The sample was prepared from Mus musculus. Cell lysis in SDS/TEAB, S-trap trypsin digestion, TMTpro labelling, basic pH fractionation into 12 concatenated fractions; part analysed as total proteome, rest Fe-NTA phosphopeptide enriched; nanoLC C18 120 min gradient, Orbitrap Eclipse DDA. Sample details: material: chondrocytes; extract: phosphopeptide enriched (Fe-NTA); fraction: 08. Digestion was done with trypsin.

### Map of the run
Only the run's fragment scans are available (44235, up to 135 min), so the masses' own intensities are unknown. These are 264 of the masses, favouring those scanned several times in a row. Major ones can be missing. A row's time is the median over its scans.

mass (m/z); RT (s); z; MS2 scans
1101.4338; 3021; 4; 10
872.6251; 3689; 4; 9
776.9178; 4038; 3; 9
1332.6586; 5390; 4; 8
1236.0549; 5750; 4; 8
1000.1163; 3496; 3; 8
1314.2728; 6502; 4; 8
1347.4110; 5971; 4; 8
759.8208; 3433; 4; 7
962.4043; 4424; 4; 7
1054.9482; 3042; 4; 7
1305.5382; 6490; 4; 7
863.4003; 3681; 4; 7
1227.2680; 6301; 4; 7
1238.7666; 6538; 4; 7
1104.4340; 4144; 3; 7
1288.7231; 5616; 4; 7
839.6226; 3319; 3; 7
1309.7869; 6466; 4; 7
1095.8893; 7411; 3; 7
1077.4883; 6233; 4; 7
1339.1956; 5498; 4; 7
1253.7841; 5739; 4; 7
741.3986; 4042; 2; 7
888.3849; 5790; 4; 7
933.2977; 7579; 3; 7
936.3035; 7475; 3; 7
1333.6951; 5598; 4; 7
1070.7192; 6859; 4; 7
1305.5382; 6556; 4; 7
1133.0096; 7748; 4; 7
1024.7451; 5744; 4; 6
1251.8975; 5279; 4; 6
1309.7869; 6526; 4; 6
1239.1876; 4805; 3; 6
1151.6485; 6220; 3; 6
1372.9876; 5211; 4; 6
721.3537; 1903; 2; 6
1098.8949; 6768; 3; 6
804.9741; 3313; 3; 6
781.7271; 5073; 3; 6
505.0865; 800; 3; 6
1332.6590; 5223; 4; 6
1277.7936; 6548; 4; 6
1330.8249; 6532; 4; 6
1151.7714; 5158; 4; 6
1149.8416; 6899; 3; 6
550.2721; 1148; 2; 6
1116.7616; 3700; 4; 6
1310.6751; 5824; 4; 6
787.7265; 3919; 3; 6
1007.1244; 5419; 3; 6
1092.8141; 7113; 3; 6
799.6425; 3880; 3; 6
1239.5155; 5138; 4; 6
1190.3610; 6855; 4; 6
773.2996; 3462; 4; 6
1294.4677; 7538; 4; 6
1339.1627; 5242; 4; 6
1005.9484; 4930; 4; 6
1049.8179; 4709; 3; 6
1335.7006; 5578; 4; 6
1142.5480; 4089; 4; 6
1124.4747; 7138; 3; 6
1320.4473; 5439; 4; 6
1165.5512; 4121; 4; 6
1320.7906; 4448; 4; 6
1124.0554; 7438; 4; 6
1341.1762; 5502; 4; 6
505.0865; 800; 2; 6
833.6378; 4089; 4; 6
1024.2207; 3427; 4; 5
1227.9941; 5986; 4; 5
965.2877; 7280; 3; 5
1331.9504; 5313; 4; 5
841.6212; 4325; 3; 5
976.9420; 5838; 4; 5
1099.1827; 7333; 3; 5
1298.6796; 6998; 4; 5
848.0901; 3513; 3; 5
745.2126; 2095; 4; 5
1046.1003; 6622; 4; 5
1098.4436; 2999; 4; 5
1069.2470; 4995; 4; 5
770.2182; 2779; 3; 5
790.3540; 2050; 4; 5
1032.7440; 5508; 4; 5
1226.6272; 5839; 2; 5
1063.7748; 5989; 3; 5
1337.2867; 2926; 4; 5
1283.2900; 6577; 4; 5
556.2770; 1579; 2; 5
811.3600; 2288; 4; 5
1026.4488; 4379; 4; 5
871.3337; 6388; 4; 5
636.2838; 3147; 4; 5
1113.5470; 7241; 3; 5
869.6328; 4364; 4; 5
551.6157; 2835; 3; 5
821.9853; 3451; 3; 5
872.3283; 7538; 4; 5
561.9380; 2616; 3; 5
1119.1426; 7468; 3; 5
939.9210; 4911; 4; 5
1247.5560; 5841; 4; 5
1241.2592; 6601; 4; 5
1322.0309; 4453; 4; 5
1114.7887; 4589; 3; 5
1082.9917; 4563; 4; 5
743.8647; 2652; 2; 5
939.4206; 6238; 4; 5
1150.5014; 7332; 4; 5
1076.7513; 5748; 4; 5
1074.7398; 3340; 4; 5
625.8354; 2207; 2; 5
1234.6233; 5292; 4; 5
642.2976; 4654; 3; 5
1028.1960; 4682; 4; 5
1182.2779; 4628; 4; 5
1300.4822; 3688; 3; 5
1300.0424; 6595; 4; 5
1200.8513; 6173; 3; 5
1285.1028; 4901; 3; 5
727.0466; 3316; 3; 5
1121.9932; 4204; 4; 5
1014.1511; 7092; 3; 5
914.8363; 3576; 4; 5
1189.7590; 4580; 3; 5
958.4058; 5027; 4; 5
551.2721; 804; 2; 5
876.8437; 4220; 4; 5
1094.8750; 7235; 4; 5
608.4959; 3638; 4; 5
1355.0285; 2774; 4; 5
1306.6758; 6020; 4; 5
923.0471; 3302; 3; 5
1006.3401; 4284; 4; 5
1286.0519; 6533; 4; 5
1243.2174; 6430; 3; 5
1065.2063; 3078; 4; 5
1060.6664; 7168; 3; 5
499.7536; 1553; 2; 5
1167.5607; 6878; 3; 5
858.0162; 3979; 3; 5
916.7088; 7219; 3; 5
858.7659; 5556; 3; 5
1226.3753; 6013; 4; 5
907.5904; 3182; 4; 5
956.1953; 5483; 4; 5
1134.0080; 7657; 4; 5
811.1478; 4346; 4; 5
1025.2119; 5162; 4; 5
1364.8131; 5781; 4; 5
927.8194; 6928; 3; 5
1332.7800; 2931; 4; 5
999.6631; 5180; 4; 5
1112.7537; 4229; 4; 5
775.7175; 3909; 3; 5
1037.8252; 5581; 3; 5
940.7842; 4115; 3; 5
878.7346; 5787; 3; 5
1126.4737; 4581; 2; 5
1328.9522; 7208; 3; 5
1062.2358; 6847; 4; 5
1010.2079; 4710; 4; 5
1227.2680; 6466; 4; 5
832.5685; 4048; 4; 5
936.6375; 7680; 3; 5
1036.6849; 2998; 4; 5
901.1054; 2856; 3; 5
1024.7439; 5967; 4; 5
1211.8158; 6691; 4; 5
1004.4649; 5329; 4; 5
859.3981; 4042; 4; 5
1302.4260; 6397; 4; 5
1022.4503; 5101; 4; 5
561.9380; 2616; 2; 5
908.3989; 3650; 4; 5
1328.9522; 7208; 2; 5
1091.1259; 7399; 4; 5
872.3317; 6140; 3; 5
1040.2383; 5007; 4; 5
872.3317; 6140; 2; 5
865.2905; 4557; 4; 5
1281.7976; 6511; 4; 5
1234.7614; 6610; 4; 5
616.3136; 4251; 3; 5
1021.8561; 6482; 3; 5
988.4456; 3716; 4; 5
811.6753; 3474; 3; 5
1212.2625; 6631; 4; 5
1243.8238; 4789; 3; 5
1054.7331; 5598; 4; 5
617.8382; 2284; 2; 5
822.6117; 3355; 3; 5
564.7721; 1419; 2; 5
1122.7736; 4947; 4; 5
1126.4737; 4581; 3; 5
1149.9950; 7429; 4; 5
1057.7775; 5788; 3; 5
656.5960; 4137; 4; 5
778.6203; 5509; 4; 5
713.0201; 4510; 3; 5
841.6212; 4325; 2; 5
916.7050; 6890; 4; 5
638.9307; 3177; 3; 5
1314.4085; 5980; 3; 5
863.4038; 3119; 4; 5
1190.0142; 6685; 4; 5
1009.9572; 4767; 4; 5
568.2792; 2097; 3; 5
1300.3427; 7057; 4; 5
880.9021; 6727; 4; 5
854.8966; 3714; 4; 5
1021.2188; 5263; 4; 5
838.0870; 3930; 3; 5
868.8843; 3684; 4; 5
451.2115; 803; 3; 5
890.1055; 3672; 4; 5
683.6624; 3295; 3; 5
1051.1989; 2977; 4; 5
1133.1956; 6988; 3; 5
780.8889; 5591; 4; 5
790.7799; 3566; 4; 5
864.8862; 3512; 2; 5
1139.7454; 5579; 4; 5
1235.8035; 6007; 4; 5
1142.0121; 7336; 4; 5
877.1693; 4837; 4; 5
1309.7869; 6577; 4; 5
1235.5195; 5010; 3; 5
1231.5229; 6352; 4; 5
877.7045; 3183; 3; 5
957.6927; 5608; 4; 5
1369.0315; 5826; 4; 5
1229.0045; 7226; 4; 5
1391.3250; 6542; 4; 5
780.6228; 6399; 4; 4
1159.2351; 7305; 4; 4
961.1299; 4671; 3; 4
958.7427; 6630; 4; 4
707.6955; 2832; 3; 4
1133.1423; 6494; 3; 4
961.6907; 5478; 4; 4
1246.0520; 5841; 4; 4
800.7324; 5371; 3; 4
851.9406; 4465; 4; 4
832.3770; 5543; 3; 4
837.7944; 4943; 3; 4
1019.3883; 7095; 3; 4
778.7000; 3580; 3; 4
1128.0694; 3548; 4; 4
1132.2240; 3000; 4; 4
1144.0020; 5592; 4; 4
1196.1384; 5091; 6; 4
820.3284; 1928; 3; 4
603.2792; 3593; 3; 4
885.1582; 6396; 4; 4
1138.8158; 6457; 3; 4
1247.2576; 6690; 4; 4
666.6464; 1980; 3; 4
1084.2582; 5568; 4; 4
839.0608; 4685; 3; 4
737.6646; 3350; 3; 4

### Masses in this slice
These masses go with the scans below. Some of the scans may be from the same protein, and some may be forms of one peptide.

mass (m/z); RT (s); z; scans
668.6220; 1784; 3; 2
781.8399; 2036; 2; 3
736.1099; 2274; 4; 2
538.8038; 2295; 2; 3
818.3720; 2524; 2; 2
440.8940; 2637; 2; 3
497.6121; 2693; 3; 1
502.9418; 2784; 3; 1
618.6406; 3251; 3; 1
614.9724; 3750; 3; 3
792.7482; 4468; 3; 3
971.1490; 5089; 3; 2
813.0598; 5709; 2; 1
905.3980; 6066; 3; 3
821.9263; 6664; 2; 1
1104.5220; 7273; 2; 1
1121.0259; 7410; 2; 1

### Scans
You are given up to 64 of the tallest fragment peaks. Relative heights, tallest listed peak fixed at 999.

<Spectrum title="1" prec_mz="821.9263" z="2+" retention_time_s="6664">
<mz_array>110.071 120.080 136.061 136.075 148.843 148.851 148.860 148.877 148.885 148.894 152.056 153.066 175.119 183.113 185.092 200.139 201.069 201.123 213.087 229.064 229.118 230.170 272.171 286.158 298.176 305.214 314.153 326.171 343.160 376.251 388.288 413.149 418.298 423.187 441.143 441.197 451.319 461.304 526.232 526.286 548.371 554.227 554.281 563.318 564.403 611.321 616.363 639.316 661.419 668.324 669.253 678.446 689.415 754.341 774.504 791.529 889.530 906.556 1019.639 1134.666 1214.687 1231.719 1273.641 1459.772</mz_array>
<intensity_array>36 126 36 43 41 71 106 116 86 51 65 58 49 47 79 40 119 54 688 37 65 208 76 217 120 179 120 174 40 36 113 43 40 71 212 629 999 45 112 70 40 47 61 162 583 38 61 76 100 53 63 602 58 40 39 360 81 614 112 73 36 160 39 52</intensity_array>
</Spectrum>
Explained peaks: none
What it could be: no peptide assigned

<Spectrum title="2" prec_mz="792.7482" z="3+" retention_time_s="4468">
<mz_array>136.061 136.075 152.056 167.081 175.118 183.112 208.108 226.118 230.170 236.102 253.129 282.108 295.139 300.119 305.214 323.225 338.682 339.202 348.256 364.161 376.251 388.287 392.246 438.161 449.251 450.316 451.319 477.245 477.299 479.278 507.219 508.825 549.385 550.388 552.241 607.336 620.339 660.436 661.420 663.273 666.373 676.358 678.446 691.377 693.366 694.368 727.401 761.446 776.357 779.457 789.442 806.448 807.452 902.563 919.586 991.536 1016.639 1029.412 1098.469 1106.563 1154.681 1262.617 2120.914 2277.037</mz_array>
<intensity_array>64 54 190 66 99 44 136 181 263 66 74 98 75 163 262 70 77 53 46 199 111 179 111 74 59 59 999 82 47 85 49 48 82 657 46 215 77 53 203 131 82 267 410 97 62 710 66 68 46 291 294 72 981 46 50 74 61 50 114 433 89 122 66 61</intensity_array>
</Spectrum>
Explained peaks: {"y1": 451.319, "y2": 550.388, "y3": 678.446, "y5": 919.586, "y6": 1016.639, "y6²⁺": 508.825, "b1": 392.246, "b2": 479.278, "b3": 607.336, "b4": 694.368, "b5": 807.452, "b7": 991.536, "b8": 1106.563, "y3-H2O": 660.436, "y3-NH3": 661.420, "y5-NH3": 902.563, "b4-H2O": 676.358, "b5-H2O": 789.442, "b10-H3PO4": 1262.617, "a4": 666.373, "a5": 779.457, "internal-PQ": 226.118, "internal-PSD-H2O": 282.108, "internal-PSD": 300.119, "internal-PQL": 339.202, "tag ion": 305.214}
What it could be:
- (tmtpro)-SSQSLPSDSS(ph)PQLQVK(tmtpro), leaning
- (tmtpro)-SSQSLPSDS(ph)SPQLQVK(tmtpro), doubtful
From: Synaptojanin-1 (Synj1, D3Z656)

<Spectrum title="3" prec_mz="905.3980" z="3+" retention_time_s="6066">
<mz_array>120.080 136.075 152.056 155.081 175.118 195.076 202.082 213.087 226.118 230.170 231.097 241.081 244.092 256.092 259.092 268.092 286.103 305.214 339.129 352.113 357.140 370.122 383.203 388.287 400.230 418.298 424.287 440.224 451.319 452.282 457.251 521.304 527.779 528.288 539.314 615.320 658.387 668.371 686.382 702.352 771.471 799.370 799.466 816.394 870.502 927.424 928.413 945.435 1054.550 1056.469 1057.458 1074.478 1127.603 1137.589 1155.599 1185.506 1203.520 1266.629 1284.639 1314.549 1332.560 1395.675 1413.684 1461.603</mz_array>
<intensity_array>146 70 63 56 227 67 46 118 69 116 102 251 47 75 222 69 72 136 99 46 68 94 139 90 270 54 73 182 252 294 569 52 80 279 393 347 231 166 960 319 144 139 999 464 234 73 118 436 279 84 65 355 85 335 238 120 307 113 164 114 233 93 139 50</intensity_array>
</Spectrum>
Explained peaks: {"y1": 175.118, "y4": 400.230, "y5": 457.251, "y6": 528.288, "y7": 615.320, "y8": 702.352, "y9": 816.394, "y10": 945.435, "y11": 1074.478, "y12": 1203.520, "y13": 1332.560, "y14": 1461.603, "b1": 452.282, "b2": 539.314, "b3": 686.382, "b4": 799.466, "b5": 870.502, "y4-NH3": 383.203, "y5-NH3": 440.224, "y9-NH3": 799.370, "y10-H2O": 927.424, "y10-NH3": 928.413, "y11-H2O": 1056.469, "y11-NH3": 1057.458, "y12-H2O": 1185.506, "y13-H2O": 1314.549, "b2-H2O": 521.304, "b3-H2O": 668.371, "b7-H3PO4": 1054.550, "b8-H3PO4": 1155.599, "b9-H3PO4": 1284.639, "b10-H3PO4": 1413.684, "a1": 424.287, "a3": 658.387, "a4": 771.471, "internal-GP": 155.081, "internal-NS": 202.082, "internal-TE-H2O": 213.087, "internal-AGP": 226.118, "internal-TE": 231.097, "internal-EE-H2O": 241.081, "internal-EN": 244.092, "internal-EE": 259.092, "immonium F": 120.080, "tag ion": 305.214}
What it could be:
- (tmtpro)-FSFLAS(ph)DTEEEEENSSAGPGAR, confident
From: Histone-lysine N-methyltransferase SETD1A (Setd1a, E9PYH6)

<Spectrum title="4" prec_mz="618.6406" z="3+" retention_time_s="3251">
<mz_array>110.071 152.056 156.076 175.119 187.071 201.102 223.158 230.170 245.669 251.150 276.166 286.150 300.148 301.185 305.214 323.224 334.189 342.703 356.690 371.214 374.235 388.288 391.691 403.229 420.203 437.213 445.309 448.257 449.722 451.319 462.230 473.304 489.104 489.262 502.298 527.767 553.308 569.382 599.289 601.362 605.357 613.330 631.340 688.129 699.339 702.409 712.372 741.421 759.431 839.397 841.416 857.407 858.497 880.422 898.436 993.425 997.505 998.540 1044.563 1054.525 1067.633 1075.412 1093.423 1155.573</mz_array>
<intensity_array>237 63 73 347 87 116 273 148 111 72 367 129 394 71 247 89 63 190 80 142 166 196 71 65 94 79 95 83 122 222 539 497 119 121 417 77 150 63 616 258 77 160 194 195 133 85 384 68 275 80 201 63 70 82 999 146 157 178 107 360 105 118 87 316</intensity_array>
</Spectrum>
Explained peaks: {"y1": 175.119, "y2": 276.166, "y4": 462.230, "y5": 599.289, "y5²⁺": 300.148, "y6": 712.372, "y6²⁺": 356.690, "y7": 841.416, "y8": 898.436, "y8²⁺": 449.722, "y9": 997.505, "y10": 1054.525, "y10²⁺": 527.767, "y11": 1155.573, "b3": 699.339, "b5": 857.407, "y8-H2O": 880.422, "b2-H3PO4": 473.304, "b3-H3PO4": 601.362, "b4-H3PO4": 702.409, "b5-H3PO4": 759.431, "b5-H2O": 839.397, "b6-H3PO4": 858.497, "b8-H3PO4": 1044.563, "internal-GE": 187.071, "internal-LH": 251.150, "internal-GELH": 437.213, "immonium H": 110.071, "tag ion": 305.214}
What it could be:
- (tmtpro)-S(ph)VQTGVGELHGETR, confident
From: Phospholipase D1 (Pld1, Q9Z280)

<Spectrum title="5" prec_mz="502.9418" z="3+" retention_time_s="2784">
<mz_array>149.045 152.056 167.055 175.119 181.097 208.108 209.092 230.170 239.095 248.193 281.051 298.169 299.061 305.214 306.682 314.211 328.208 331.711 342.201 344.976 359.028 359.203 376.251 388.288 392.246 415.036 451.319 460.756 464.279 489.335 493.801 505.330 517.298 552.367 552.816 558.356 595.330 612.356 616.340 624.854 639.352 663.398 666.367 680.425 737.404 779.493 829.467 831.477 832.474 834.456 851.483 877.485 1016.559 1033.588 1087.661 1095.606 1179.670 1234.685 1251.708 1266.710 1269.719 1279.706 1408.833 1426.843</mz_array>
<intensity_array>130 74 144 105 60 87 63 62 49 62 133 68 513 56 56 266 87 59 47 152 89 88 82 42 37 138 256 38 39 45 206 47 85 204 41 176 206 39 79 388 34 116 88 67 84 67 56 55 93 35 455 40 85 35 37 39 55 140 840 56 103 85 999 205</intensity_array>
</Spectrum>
Explained peaks: {"y1": 175.119, "y3": 359.203, "y5": 612.356, "y5²⁺": 306.682, "y6²⁺": 342.201, "y8": 851.483, "b1": 376.251, "b2": 489.335, "y5-NH3": 595.330, "y5-NH3²⁺": 298.169, "y6-NH3": 666.367, "y7-NH3": 737.404, "y8-NH3": 834.456, "y9-H3PO4²⁺": 460.756, "y10-H3PO4": 1033.588, "y10-H3PO4²⁺": 517.298, "b3-H3PO4": 558.356, "tag ion": 305.214}
What it could be:
- (tmtpro)-ALS(ph)PAAPRPSR, confident
From: GAS2-like protein 1 (Gas2l1, Q8JZP9)

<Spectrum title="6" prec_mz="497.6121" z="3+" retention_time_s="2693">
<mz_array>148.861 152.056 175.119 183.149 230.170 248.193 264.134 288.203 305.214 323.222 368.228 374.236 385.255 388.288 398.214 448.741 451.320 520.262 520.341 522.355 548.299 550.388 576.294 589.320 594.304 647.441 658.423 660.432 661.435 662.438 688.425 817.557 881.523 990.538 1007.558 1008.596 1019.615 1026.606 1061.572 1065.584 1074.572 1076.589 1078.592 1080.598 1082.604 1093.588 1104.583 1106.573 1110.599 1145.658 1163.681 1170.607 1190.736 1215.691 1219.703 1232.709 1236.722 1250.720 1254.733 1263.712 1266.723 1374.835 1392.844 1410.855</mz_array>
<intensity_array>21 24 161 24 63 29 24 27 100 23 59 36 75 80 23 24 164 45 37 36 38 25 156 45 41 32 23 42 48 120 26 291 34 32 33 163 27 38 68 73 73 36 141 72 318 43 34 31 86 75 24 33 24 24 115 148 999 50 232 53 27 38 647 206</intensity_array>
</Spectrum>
Explained peaks: {"y1": 175.119, "y2": 288.203, "y3": 385.255, "y4": 817.557, "y6": 1019.615, "b4": 1106.573, "y3-NH3": 368.228, "b3-H3PO4": 576.294, "b4-H3PO4": 1008.596, "tag ion": 305.214}
What it could be:
- (tmtpro)-S(ph)SDK(tmtpro)PIR, fairly confident
- (tmtpro)-SS(ph)DK(tmtpro)PIR, doubtful
From: Endophilin-A2 (Sh3gl1, Q62419)

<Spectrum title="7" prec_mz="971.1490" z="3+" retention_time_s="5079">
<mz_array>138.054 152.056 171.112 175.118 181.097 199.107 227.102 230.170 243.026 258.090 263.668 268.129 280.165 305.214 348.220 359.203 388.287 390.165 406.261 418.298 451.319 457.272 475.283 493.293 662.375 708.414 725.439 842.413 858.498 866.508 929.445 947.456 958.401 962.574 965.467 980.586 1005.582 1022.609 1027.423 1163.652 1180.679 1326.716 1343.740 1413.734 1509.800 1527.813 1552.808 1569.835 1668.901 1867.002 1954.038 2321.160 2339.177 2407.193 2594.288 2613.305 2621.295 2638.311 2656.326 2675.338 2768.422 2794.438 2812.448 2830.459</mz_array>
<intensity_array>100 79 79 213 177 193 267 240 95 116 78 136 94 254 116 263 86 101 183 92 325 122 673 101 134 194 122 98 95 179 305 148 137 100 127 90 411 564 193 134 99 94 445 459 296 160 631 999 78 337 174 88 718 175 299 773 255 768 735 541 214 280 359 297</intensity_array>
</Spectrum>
Explained peaks: {"y1": 175.118, "y3": 359.203, "y6": 725.439, "y9": 1022.609, "y11": 1180.679, "y12": 1343.740, "y14": 1569.835, "y15": 1668.901, "y17": 1867.002, "y18": 1954.038, "y21": 2339.177, "b1": 406.261, "b5": 958.401, "y6-NH3": 708.414, "y9-NH3": 1005.582, "y11-NH3": 1163.652, "y12-NH3": 1326.716, "y14-NH3": 1552.808, "y21-H2O": 2321.160, "b2-H3PO4": 475.283, "b6-H3PO4": 947.456, "b6-H2O": 1027.423, "parent-NH3³⁺": 965.467, "internal-PT-CO": 171.112, "internal-PT-H2O": 181.097, "internal-PT": 199.107, "internal-PE": 227.102, "internal-PC(cam)": 258.090, "internal-PEY": 390.165, "tag ion": 305.214}
What it could be:
- (tmtpro)-TS(ph)PC(cam)QSPTVPEYSAPSLPIRPSR, confident
From: Synaptojanin-1 (Synj1, D3Z656)

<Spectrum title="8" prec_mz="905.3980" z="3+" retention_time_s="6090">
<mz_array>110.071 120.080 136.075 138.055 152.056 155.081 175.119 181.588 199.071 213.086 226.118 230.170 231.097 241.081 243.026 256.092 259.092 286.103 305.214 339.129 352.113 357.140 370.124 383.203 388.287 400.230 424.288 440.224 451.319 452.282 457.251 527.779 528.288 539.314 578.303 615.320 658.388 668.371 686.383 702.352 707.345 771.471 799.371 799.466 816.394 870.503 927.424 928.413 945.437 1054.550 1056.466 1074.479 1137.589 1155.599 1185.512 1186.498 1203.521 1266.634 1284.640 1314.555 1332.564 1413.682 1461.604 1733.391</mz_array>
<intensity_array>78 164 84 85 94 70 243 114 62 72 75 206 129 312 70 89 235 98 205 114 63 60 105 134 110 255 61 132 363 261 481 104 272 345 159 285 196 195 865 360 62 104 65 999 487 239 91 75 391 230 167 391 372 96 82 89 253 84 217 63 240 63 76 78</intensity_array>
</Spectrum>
Same precursor as scan 3 and at about the same time. Shared peaks include that scan's y7, y8, y9, y10, y11, y12, y13 and y14.
Explained peaks: {"y1": 175.119, "y4": 400.230, "y5": 457.251, "y6": 528.288, "y7": 615.320, "y8": 702.352, "y9": 816.394, "y10": 945.437, "y11": 1074.479, "y12": 1203.521, "y13": 1332.564, "y14": 1461.604, "b1": 452.282, "b2": 539.314, "b3": 686.383, "b4": 799.466, "b5": 870.503, "y4-NH3": 383.203, "y5-NH3": 440.224, "y9-NH3": 799.371, "y10-H2O": 927.424, "y10-NH3": 928.413, "y11-H2O": 1056.466, "y12-H2O": 1185.512, "y12-NH3": 1186.498, "y13-H2O": 1314.555, "b3-H2O": 668.371, "b7-H3PO4": 1054.550, "b8-H3PO4": 1155.599, "b9-H3PO4": 1284.640, "b10-H3PO4": 1413.682, "a1": 424.288, "a3": 658.388, "a4": 771.471, "internal-GP": 155.081, "internal-TE-H2O": 213.086, "internal-AGP": 226.118, "internal-TE": 231.097, "internal-EE-H2O": 241.081, "internal-EE": 259.092, "immonium F": 120.080, "tag ion": 305.214}
What it could be:
- (tmtpro)-FSFLAS(ph)DTEEEEENSSAGPGAR, confident
From: Histone-lysine N-methyltransferase SETD1A (Setd1a, E9PYH6)

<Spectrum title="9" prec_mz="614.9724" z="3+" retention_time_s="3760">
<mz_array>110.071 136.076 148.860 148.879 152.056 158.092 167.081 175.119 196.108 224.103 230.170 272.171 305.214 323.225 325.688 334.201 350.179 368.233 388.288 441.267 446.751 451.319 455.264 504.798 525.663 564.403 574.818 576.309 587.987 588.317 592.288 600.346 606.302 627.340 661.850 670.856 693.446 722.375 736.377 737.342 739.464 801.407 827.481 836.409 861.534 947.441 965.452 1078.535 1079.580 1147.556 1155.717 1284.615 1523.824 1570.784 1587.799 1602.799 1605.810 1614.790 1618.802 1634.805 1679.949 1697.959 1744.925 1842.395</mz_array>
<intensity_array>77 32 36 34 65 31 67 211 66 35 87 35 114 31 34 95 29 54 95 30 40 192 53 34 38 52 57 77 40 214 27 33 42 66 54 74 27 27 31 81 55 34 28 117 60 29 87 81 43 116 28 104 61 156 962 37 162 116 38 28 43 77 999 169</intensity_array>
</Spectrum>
Explained peaks: {"y1": 175.119, "y5": 606.302, "y6": 737.342, "y7": 836.409, "y8": 965.452, "y9": 1078.535, "y1-NH3": 158.092, "y8-H2O": 947.441, "y10-H3PO4": 1147.556, "y11-H3PO4": 1284.615, "b3-H3PO4²⁺": 334.201, "b5-H3PO4²⁺": 455.264, "b6-H3PO4²⁺": 504.798, "b8-H3PO4²⁺": 627.340, "b9-H3PO4²⁺": 670.856, "b10-H3PO4²⁺": 736.377, "immonium H": 110.071, "tag ion": 305.214}
What it could be:
- (tmtpro)-RHS(ph)LEVMNSMVR, confident
From: Tyrosine-protein phosphatase non-receptor type 14 (Ptpn14, Q62130)

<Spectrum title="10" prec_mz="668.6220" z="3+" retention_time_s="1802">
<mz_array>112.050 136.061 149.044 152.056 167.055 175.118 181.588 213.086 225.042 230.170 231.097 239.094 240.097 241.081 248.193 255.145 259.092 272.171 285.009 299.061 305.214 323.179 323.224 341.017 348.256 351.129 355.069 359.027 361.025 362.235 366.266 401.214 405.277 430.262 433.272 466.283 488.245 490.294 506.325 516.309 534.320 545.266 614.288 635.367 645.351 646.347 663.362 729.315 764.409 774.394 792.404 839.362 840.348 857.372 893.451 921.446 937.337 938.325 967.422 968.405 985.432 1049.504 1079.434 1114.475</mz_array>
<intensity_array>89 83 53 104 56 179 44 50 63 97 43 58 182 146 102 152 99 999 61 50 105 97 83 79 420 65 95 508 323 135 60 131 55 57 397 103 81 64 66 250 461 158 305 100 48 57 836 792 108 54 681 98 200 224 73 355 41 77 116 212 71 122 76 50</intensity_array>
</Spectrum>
Explained peaks: {"y1": 175.118, "y2": 272.171, "y3": 401.214, "y4": 488.245, "y5": 545.266, "b1": 362.235, "b2": 433.272, "b3": 534.320, "b4": 663.362, "b5": 792.404, "b6": 921.446, "b7": 1049.504, "y2-NH3": 255.145, "y6-H3PO4": 614.288, "y7-H3PO4": 729.315, "y8-H3PO4": 857.372, "y8-H2O": 937.337, "y8-NH3": 938.325, "y9-H3PO4": 985.432, "y10-H3PO4": 1114.475, "b3-H2O": 516.309, "b4-H2O": 645.351, "b5-H2O": 774.394, "a2": 405.277, "a3": 506.325, "a4": 635.367, "a5": 764.409, "a6": 893.451, "internal-TE-H2O": 213.086, "internal-TE": 231.097, "internal-EE-H2O": 241.081, "internal-EE": 259.092, "tag ion": 305.214}
What it could be:
- (tmtpro)-GATEEEQQDS(ph)GSEPR, confident
From: Probable ATP-dependent RNA helicase DDX41 (Ddx41, Q91VN6)

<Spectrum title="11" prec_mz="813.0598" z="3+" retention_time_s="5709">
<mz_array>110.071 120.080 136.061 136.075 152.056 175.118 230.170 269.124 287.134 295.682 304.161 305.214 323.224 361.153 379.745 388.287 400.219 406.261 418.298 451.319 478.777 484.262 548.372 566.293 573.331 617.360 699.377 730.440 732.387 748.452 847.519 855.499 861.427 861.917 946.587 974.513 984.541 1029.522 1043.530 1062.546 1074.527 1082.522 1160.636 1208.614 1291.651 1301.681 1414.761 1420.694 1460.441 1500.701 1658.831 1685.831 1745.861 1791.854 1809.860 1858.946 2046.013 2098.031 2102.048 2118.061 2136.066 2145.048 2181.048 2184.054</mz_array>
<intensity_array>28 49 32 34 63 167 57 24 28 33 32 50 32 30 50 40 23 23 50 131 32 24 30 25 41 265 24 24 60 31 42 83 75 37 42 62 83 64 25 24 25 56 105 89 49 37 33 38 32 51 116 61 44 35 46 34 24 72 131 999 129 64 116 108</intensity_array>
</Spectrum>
Explained peaks: {"y1": 175.118, "y2": 304.161, "y5": 617.360, "y6": 732.387, "y7": 861.427, "y8": 974.513, "y10": 1208.614, "b2²⁺": 295.682, "b6": 1082.522, "y2-NH3": 287.134, "y3-NH3": 400.219, "y9-H2O": 1043.530, "y11-CH4SO": 1291.651, "y12-CH4SO": 1420.694, "b2-NH3": 573.331, "b5-H3PO4": 855.499, "b6-H3PO4": 984.541, "b7-H3PO4²⁺": 566.293, "b12-H3PO4²⁺": 861.917, "b13-H3PO4": 1809.860, "a1": 406.261, "immonium F": 120.080, "tag ion": 305.214}
What it could be:
- (tmtpro)-ERPVS(ph)EM(ox)FSLEDSIIER, confident
From: Tyrosine-protein phosphatase non-receptor type 14 (Ptpn14, Q62130)

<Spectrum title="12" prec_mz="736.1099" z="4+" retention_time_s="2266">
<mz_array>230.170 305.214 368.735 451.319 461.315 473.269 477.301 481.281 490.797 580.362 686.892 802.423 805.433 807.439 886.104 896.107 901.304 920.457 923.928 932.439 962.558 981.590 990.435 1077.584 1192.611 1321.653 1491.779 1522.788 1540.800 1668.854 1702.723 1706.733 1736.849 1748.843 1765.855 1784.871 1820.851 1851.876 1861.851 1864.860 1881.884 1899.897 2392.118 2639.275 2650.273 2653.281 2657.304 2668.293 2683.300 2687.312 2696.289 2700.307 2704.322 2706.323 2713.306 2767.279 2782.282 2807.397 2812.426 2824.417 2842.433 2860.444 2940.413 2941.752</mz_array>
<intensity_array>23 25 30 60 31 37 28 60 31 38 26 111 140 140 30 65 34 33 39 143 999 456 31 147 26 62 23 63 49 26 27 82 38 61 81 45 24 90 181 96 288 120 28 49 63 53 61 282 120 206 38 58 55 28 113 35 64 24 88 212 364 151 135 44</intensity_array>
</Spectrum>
Explained peaks: {"y1": 451.319, "y2": 580.362, "y3²⁺": 368.735, "y5": 962.558, "y6": 1077.584, "y7": 1192.611, "y8": 1321.653, "b1": 461.315, "b14²⁺": 990.435, "y5-NH3²⁺": 473.269, "b6-H3PO4": 981.590, "b11-H3PO4": 1522.788, "b14-H3PO4": 1881.884, "tag ion": 305.214}
What it could be:
- (tmtpro)-RPRPST(ph)PAEEDEDDPEREK(tmtpro), leaning
- (tmtpro)-RPRPS(ph)TPAEEDEDDPEREK(tmtpro), doubtful
From: Histone-lysine N-methyltransferase SETD1A (Setd1a, E9PYH6)

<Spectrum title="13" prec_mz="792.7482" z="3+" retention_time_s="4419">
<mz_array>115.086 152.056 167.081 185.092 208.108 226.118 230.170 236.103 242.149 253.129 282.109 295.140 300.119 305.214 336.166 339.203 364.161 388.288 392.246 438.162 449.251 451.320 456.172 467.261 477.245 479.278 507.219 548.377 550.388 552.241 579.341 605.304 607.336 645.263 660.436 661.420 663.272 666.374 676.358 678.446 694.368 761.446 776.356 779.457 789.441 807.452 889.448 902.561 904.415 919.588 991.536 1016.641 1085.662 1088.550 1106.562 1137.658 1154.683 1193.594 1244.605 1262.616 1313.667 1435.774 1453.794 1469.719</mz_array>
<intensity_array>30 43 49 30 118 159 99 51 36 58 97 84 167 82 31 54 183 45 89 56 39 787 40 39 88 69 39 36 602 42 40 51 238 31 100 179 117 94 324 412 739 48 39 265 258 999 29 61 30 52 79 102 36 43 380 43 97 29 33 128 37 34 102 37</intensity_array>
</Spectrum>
Explained peaks: {"y1": 451.320, "y2": 550.388, "y3": 678.446, "y5": 919.588, "y6": 1016.641, "b1": 392.246, "b2": 479.278, "b3": 607.336, "b4": 694.368, "b5": 807.452, "b7": 991.536, "b8": 1106.562, "b9": 1193.594, "y3-H2O": 660.436, "y3-NH3": 661.420, "y5-NH3": 902.561, "y7-H3PO4": 1085.662, "b4-H2O": 676.358, "b5-H2O": 789.441, "b8-H2O": 1088.550, "b10-H3PO4": 1262.616, "a3": 579.341, "a4": 666.374, "a5": 779.457, "internal-PS-H2O": 167.081, "internal-PS": 185.092, "internal-PQ": 226.118, "internal-QL": 242.149, "internal-PSD-H2O": 282.109, "internal-PSD": 300.119, "internal-PQL": 339.203, "internal-PQLQ": 467.261, "tag ion": 305.214}
What it could be:
- (tmtpro)-SSQSLPSDSS(ph)PQLQVK(tmtpro), confident
From: Synaptojanin-1 (Synj1, D3Z656)

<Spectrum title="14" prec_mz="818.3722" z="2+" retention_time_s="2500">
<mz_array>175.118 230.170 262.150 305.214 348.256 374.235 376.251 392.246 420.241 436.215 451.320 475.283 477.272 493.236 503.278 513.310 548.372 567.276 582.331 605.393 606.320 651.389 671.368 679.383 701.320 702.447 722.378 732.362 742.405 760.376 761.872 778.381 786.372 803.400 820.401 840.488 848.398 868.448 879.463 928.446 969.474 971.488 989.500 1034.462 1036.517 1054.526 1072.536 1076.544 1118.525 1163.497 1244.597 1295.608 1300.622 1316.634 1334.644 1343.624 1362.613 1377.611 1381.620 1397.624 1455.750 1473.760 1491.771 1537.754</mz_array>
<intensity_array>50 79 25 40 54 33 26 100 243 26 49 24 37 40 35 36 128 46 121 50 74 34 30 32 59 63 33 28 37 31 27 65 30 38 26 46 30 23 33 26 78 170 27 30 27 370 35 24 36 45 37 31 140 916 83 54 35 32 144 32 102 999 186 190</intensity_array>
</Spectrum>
Explained peaks: {"y1": 175.118, "y2": 262.150, "y4": 436.215, "y5": 493.236, "y6": 606.320, "b1": 420.241, "b2": 567.276, "y8-H3PO4": 732.362, "y9-H3PO4": 803.400, "y11-H3PO4": 971.488, "y12-H3PO4": 1118.525, "b2-CH4SO": 503.278, "b4-CH4SO": 671.368, "b5-CH4SO": 742.405, "b12-CH4SO": 1397.624, "a1": 392.246, "parent-CH4SO²⁺": 786.372, "tag ion": 305.214}
What it could be:
- (tmtpro)-DM(ox)PAAGS(ph)LGSSSR, confident
From: FAT atypical cadherin 1 (Fat1, A0A1L1SQU7)

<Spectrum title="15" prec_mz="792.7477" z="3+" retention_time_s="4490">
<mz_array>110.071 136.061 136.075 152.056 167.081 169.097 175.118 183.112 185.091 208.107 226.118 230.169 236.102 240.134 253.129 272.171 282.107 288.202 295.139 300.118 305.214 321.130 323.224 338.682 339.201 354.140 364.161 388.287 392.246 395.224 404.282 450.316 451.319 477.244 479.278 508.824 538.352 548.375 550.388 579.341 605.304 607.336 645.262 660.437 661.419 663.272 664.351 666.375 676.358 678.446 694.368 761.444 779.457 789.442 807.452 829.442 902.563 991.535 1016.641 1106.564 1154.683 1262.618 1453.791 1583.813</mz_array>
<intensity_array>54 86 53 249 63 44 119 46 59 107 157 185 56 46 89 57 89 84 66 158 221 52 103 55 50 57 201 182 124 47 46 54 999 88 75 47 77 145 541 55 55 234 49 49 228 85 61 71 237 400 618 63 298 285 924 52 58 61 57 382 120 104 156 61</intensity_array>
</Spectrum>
Same precursor as scan 13. Recurring here: scan 13's b4, b5, b7, b8, y1, y2, y3 and y6.
Explained peaks: {"y1": 451.319, "y2": 550.388, "y3": 678.446, "y6": 1016.641, "y6²⁺": 508.824, "b1": 392.246, "b2": 479.278, "b3": 607.336, "b4": 694.368, "b5": 807.452, "b7": 991.535, "b8": 1106.564, "y3-H2O": 660.437, "y3-NH3": 661.419, "y5-NH3": 902.563, "b4-H2O": 676.358, "b5-H2O": 789.442, "b10-H3PO4": 1262.618, "a3": 579.341, "a4": 666.375, "a5": 779.457, "internal-PS-H2O": 167.081, "internal-PS": 185.091, "internal-PQ": 226.118, "internal-PSD-H2O": 282.107, "internal-PSD": 300.118, "internal-PQL": 339.201, "tag ion": 305.214}
What it could be:
- (tmtpro)-SSQSLPSDSS(ph)PQLQVK(tmtpro), fairly confident
- (tmtpro)-SSQSLPSDS(ph)SPQLQVK(tmtpro), doubtful
From: Synaptojanin-1 (Synj1, D3Z656)

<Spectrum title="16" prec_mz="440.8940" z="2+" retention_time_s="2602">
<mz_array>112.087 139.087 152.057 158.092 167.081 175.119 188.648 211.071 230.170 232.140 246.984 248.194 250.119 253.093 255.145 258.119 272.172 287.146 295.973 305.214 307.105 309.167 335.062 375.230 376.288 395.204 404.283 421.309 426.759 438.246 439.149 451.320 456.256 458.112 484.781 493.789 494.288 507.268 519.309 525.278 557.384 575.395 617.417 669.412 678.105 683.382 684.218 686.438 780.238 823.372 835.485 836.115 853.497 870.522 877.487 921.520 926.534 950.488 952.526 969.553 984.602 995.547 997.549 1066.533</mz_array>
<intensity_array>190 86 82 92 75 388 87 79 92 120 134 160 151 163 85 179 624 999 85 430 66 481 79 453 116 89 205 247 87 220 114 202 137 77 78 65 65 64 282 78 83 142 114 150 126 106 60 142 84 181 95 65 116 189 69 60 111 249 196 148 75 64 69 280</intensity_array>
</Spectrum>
Explained peaks: none
What it could be: unassigned

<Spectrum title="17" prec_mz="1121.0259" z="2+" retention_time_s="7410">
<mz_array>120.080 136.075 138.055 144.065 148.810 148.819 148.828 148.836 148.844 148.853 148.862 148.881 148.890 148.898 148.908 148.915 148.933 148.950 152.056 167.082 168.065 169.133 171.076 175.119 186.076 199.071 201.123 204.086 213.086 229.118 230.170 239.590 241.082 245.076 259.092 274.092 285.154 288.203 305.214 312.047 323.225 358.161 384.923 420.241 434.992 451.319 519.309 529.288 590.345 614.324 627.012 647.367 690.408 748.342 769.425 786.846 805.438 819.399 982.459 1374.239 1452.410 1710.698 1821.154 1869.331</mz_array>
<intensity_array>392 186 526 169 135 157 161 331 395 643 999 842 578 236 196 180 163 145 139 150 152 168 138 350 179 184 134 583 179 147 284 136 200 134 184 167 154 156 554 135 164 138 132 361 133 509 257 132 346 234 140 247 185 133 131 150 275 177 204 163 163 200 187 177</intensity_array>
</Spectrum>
Explained peaks: none
What it could be: no reliable match

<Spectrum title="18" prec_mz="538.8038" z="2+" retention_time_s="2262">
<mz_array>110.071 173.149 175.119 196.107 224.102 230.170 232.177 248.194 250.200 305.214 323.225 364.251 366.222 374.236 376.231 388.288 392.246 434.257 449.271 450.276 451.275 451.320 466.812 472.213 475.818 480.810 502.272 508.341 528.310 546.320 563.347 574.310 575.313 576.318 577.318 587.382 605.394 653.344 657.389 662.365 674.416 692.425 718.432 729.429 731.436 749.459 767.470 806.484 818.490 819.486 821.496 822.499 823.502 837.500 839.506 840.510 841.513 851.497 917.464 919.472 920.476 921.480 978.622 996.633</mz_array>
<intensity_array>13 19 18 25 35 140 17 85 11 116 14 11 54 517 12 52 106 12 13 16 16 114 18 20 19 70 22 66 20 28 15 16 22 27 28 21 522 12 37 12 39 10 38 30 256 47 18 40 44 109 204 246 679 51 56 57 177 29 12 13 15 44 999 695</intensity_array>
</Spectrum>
Explained peaks: {"y1": 451.320, "y2": 508.341, "y3": 605.394, "b4": 472.213, "y3-H2O": 587.382, "tag ion": 305.214}
What it could be:
- (ac)-SRADPGK(tmtpro), doubtful
From: Solute carrier family 28 member 3 (Slc28a3, Q9ERH8), if the peptide is right

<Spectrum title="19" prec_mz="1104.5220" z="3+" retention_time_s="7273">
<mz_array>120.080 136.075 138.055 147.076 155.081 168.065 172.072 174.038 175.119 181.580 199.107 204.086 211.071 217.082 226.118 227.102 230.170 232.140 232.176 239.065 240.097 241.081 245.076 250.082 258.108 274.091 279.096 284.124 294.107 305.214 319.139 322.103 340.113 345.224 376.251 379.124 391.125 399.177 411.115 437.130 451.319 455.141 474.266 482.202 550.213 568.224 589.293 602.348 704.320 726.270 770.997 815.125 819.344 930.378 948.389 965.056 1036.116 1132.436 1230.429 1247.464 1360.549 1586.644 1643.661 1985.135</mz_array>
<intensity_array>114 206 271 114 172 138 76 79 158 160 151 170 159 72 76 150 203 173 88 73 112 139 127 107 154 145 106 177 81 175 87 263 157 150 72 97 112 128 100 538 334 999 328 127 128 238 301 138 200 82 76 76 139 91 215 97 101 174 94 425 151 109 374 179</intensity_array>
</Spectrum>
Explained peaks: none
What it could be: unassigned

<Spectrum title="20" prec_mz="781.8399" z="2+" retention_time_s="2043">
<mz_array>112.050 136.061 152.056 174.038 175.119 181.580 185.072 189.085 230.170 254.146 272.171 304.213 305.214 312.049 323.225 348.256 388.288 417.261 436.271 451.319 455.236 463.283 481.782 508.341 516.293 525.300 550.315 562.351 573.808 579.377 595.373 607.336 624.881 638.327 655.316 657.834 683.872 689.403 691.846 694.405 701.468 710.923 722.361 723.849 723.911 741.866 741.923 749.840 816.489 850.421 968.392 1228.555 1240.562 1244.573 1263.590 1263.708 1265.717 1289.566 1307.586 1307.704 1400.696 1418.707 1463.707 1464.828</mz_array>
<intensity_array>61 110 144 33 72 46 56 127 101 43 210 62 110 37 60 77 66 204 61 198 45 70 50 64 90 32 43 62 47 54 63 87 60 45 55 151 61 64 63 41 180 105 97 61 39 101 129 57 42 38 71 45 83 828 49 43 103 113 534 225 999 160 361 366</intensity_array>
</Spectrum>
Explained peaks: {"y1": 451.319, "y4²⁺": 417.261, "y5²⁺": 481.782, "y7": 1244.573, "y4-NH3": 816.489, "y6-H3PO4²⁺": 516.293, "y7-H3PO4²⁺": 573.808, "y8-H3PO4²⁺": 638.327, "parent-CH4SO²⁺": 749.840, "tag ion": 305.214}
What it could be:
- (ac)-M(ox)EDS(ph)EPERK(tmtpro), confident
From: Probable ATP-dependent RNA helicase DDX41 (Ddx41, Q91VN6)

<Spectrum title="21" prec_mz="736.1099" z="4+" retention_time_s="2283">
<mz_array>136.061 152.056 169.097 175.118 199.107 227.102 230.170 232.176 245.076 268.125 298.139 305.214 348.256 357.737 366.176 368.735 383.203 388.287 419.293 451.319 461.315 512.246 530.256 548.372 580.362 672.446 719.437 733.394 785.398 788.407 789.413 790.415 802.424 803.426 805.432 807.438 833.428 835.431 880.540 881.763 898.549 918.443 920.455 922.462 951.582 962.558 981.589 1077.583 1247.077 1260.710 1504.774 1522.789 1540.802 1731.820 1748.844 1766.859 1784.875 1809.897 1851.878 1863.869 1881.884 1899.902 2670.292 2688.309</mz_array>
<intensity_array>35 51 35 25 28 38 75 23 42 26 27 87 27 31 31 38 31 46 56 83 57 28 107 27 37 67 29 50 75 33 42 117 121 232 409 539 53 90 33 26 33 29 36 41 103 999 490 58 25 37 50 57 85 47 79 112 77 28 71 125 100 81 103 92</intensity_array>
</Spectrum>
Explained peaks: {"y1": 451.319, "y2": 580.362, "y3²⁺": 368.735, "y5": 962.558, "y6": 1077.583, "b1": 461.315, "b3²⁺": 357.737, "b5": 898.549, "y3-NH3": 719.437, "b5-H2O": 880.540, "b6-H3PO4": 981.589, "b11-H3PO4": 1522.789, "b13-H3PO4": 1766.859, "b14-H3PO4": 1881.884, "internal-PAE": 298.139, "internal-PER": 383.203, "internal-PERE": 512.246, "tag ion": 305.214}
What it could be:
- (tmtpro)-RPRPST(ph)PAEEDEDDPEREK(tmtpro), fairly confident
From: Histone-lysine N-methyltransferase SETD1A (Setd1a, E9PYH6)

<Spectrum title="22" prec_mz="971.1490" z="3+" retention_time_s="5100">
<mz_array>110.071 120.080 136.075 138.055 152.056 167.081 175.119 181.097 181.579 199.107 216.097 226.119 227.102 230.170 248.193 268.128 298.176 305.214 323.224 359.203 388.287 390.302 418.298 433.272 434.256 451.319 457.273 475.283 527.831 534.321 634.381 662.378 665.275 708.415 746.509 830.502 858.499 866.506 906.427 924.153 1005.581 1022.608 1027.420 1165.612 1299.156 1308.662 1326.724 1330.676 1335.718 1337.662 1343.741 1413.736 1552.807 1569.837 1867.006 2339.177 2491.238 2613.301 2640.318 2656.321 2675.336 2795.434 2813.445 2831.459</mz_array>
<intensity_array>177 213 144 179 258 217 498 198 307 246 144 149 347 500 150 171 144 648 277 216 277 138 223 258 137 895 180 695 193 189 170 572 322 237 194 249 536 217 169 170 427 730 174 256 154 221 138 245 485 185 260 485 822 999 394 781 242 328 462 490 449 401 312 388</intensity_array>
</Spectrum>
The same precursor as scan 7 and at about the same time. Shared peaks include scan 7's y1, y3, y9, y12, y14, y17 and y21.
Explained peaks: {"y1": 175.119, "y3": 359.203, "y9": 1022.608, "y12": 1343.741, "y14": 1569.837, "y17": 1867.006, "y21": 2339.177, "y6-NH3": 708.415, "y9-NH3": 1005.581, "y12-NH3": 1326.724, "y14-NH3": 1552.807, "b2-H3PO4": 475.283, "b6-H2O": 1027.420, "internal-PTV": 298.176, "immonium Y": 136.075, "tag ion": 305.214}
What it could be:
- (tmtpro)-TS(ph)PC(cam)QSPTVPEYSAPSLPIRPSR, leaning
- (tmtpro)-T(ph)SPC(cam)QSPTVPEYSAPSLPIRPSR, doubtful
From: Synaptojanin-1 (Synj1, D3Z656)

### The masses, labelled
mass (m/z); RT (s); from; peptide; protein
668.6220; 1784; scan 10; (tmtpro)-GATEEEQQDS(ph)GSEPR; Ddx41
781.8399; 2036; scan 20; (ac)-M(ox)EDS(ph)EPERK(tmtpro); Ddx41
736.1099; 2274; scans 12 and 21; (tmtpro)-RPRPST(ph)PAEEDEDDPEREK(tmtpro); Setd1a
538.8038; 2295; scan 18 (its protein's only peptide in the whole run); (ac)-SRADPGK(tmtpro) (only a guess); Slc28a3, if the peptide is right (rests on one peptide)
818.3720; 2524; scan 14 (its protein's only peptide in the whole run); (tmtpro)-DM(ox)PAAGS(ph)LGSSSR; Fat1 (rests on one peptide)
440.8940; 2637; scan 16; unlabelled; -
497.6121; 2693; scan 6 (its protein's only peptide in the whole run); (tmtpro)-S(ph)SDK(tmtpro)PIR (site uncertain); Sh3gl1 (rests on one peptide)
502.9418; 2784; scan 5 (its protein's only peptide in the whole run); (tmtpro)-ALS(ph)PAAPRPSR; Gas2l1 (rests on one peptide)
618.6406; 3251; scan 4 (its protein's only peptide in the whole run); (tmtpro)-S(ph)VQTGVGELHGETR; Pld1 (rests on one peptide)
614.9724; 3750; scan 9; (tmtpro)-RHS(ph)LEVMNSMVR; Ptpn14
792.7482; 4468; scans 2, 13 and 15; (tmtpro)-SSQSLPSDSS(ph)PQLQVK(tmtpro); Synj1
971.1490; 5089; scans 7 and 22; (tmtpro)-TS(ph)PC(cam)QSPTVPEYSAPSLPIRPSR; Synj1
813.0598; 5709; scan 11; (tmtpro)-ERPVS(ph)EM(ox)FSLEDSIIER; Ptpn14
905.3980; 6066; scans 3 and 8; (tmtpro)-FSFLAS(ph)DTEEEEENSSAGPGAR; Setd1a
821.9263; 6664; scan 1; unlabelled; -
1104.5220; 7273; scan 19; unlabelled; -
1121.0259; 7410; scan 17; unlabelled; -

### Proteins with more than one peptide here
- Scans 2, 7, 13, 15 and 22: 2 peptides of Synaptojanin-1 (Synj1, D3Z656). These scans cover residues 1088-1110 and 1330-1345 of its 1607 residues.
- Scans 3, 8, 12 and 21: 2 peptides of Histone-lysine N-methyltransferase SETD1A (Setd1a, E9PYH6). These scans cover residues 516-537 and 926-944 of its 1716 residues.
- Scans 9 and 11: 2 peptides of Tyrosine-protein phosphatase non-receptor type 14 (Ptpn14, Q62130). These scans cover residues 644-655 and 829-845 of its 1189 residues.
- Scans 10 and 20: 2 peptides of Probable ATP-dependent RNA helicase DDX41 (Ddx41, Q91VN6). These scans cover residues 1-9 and 57-71 of its 622 residues.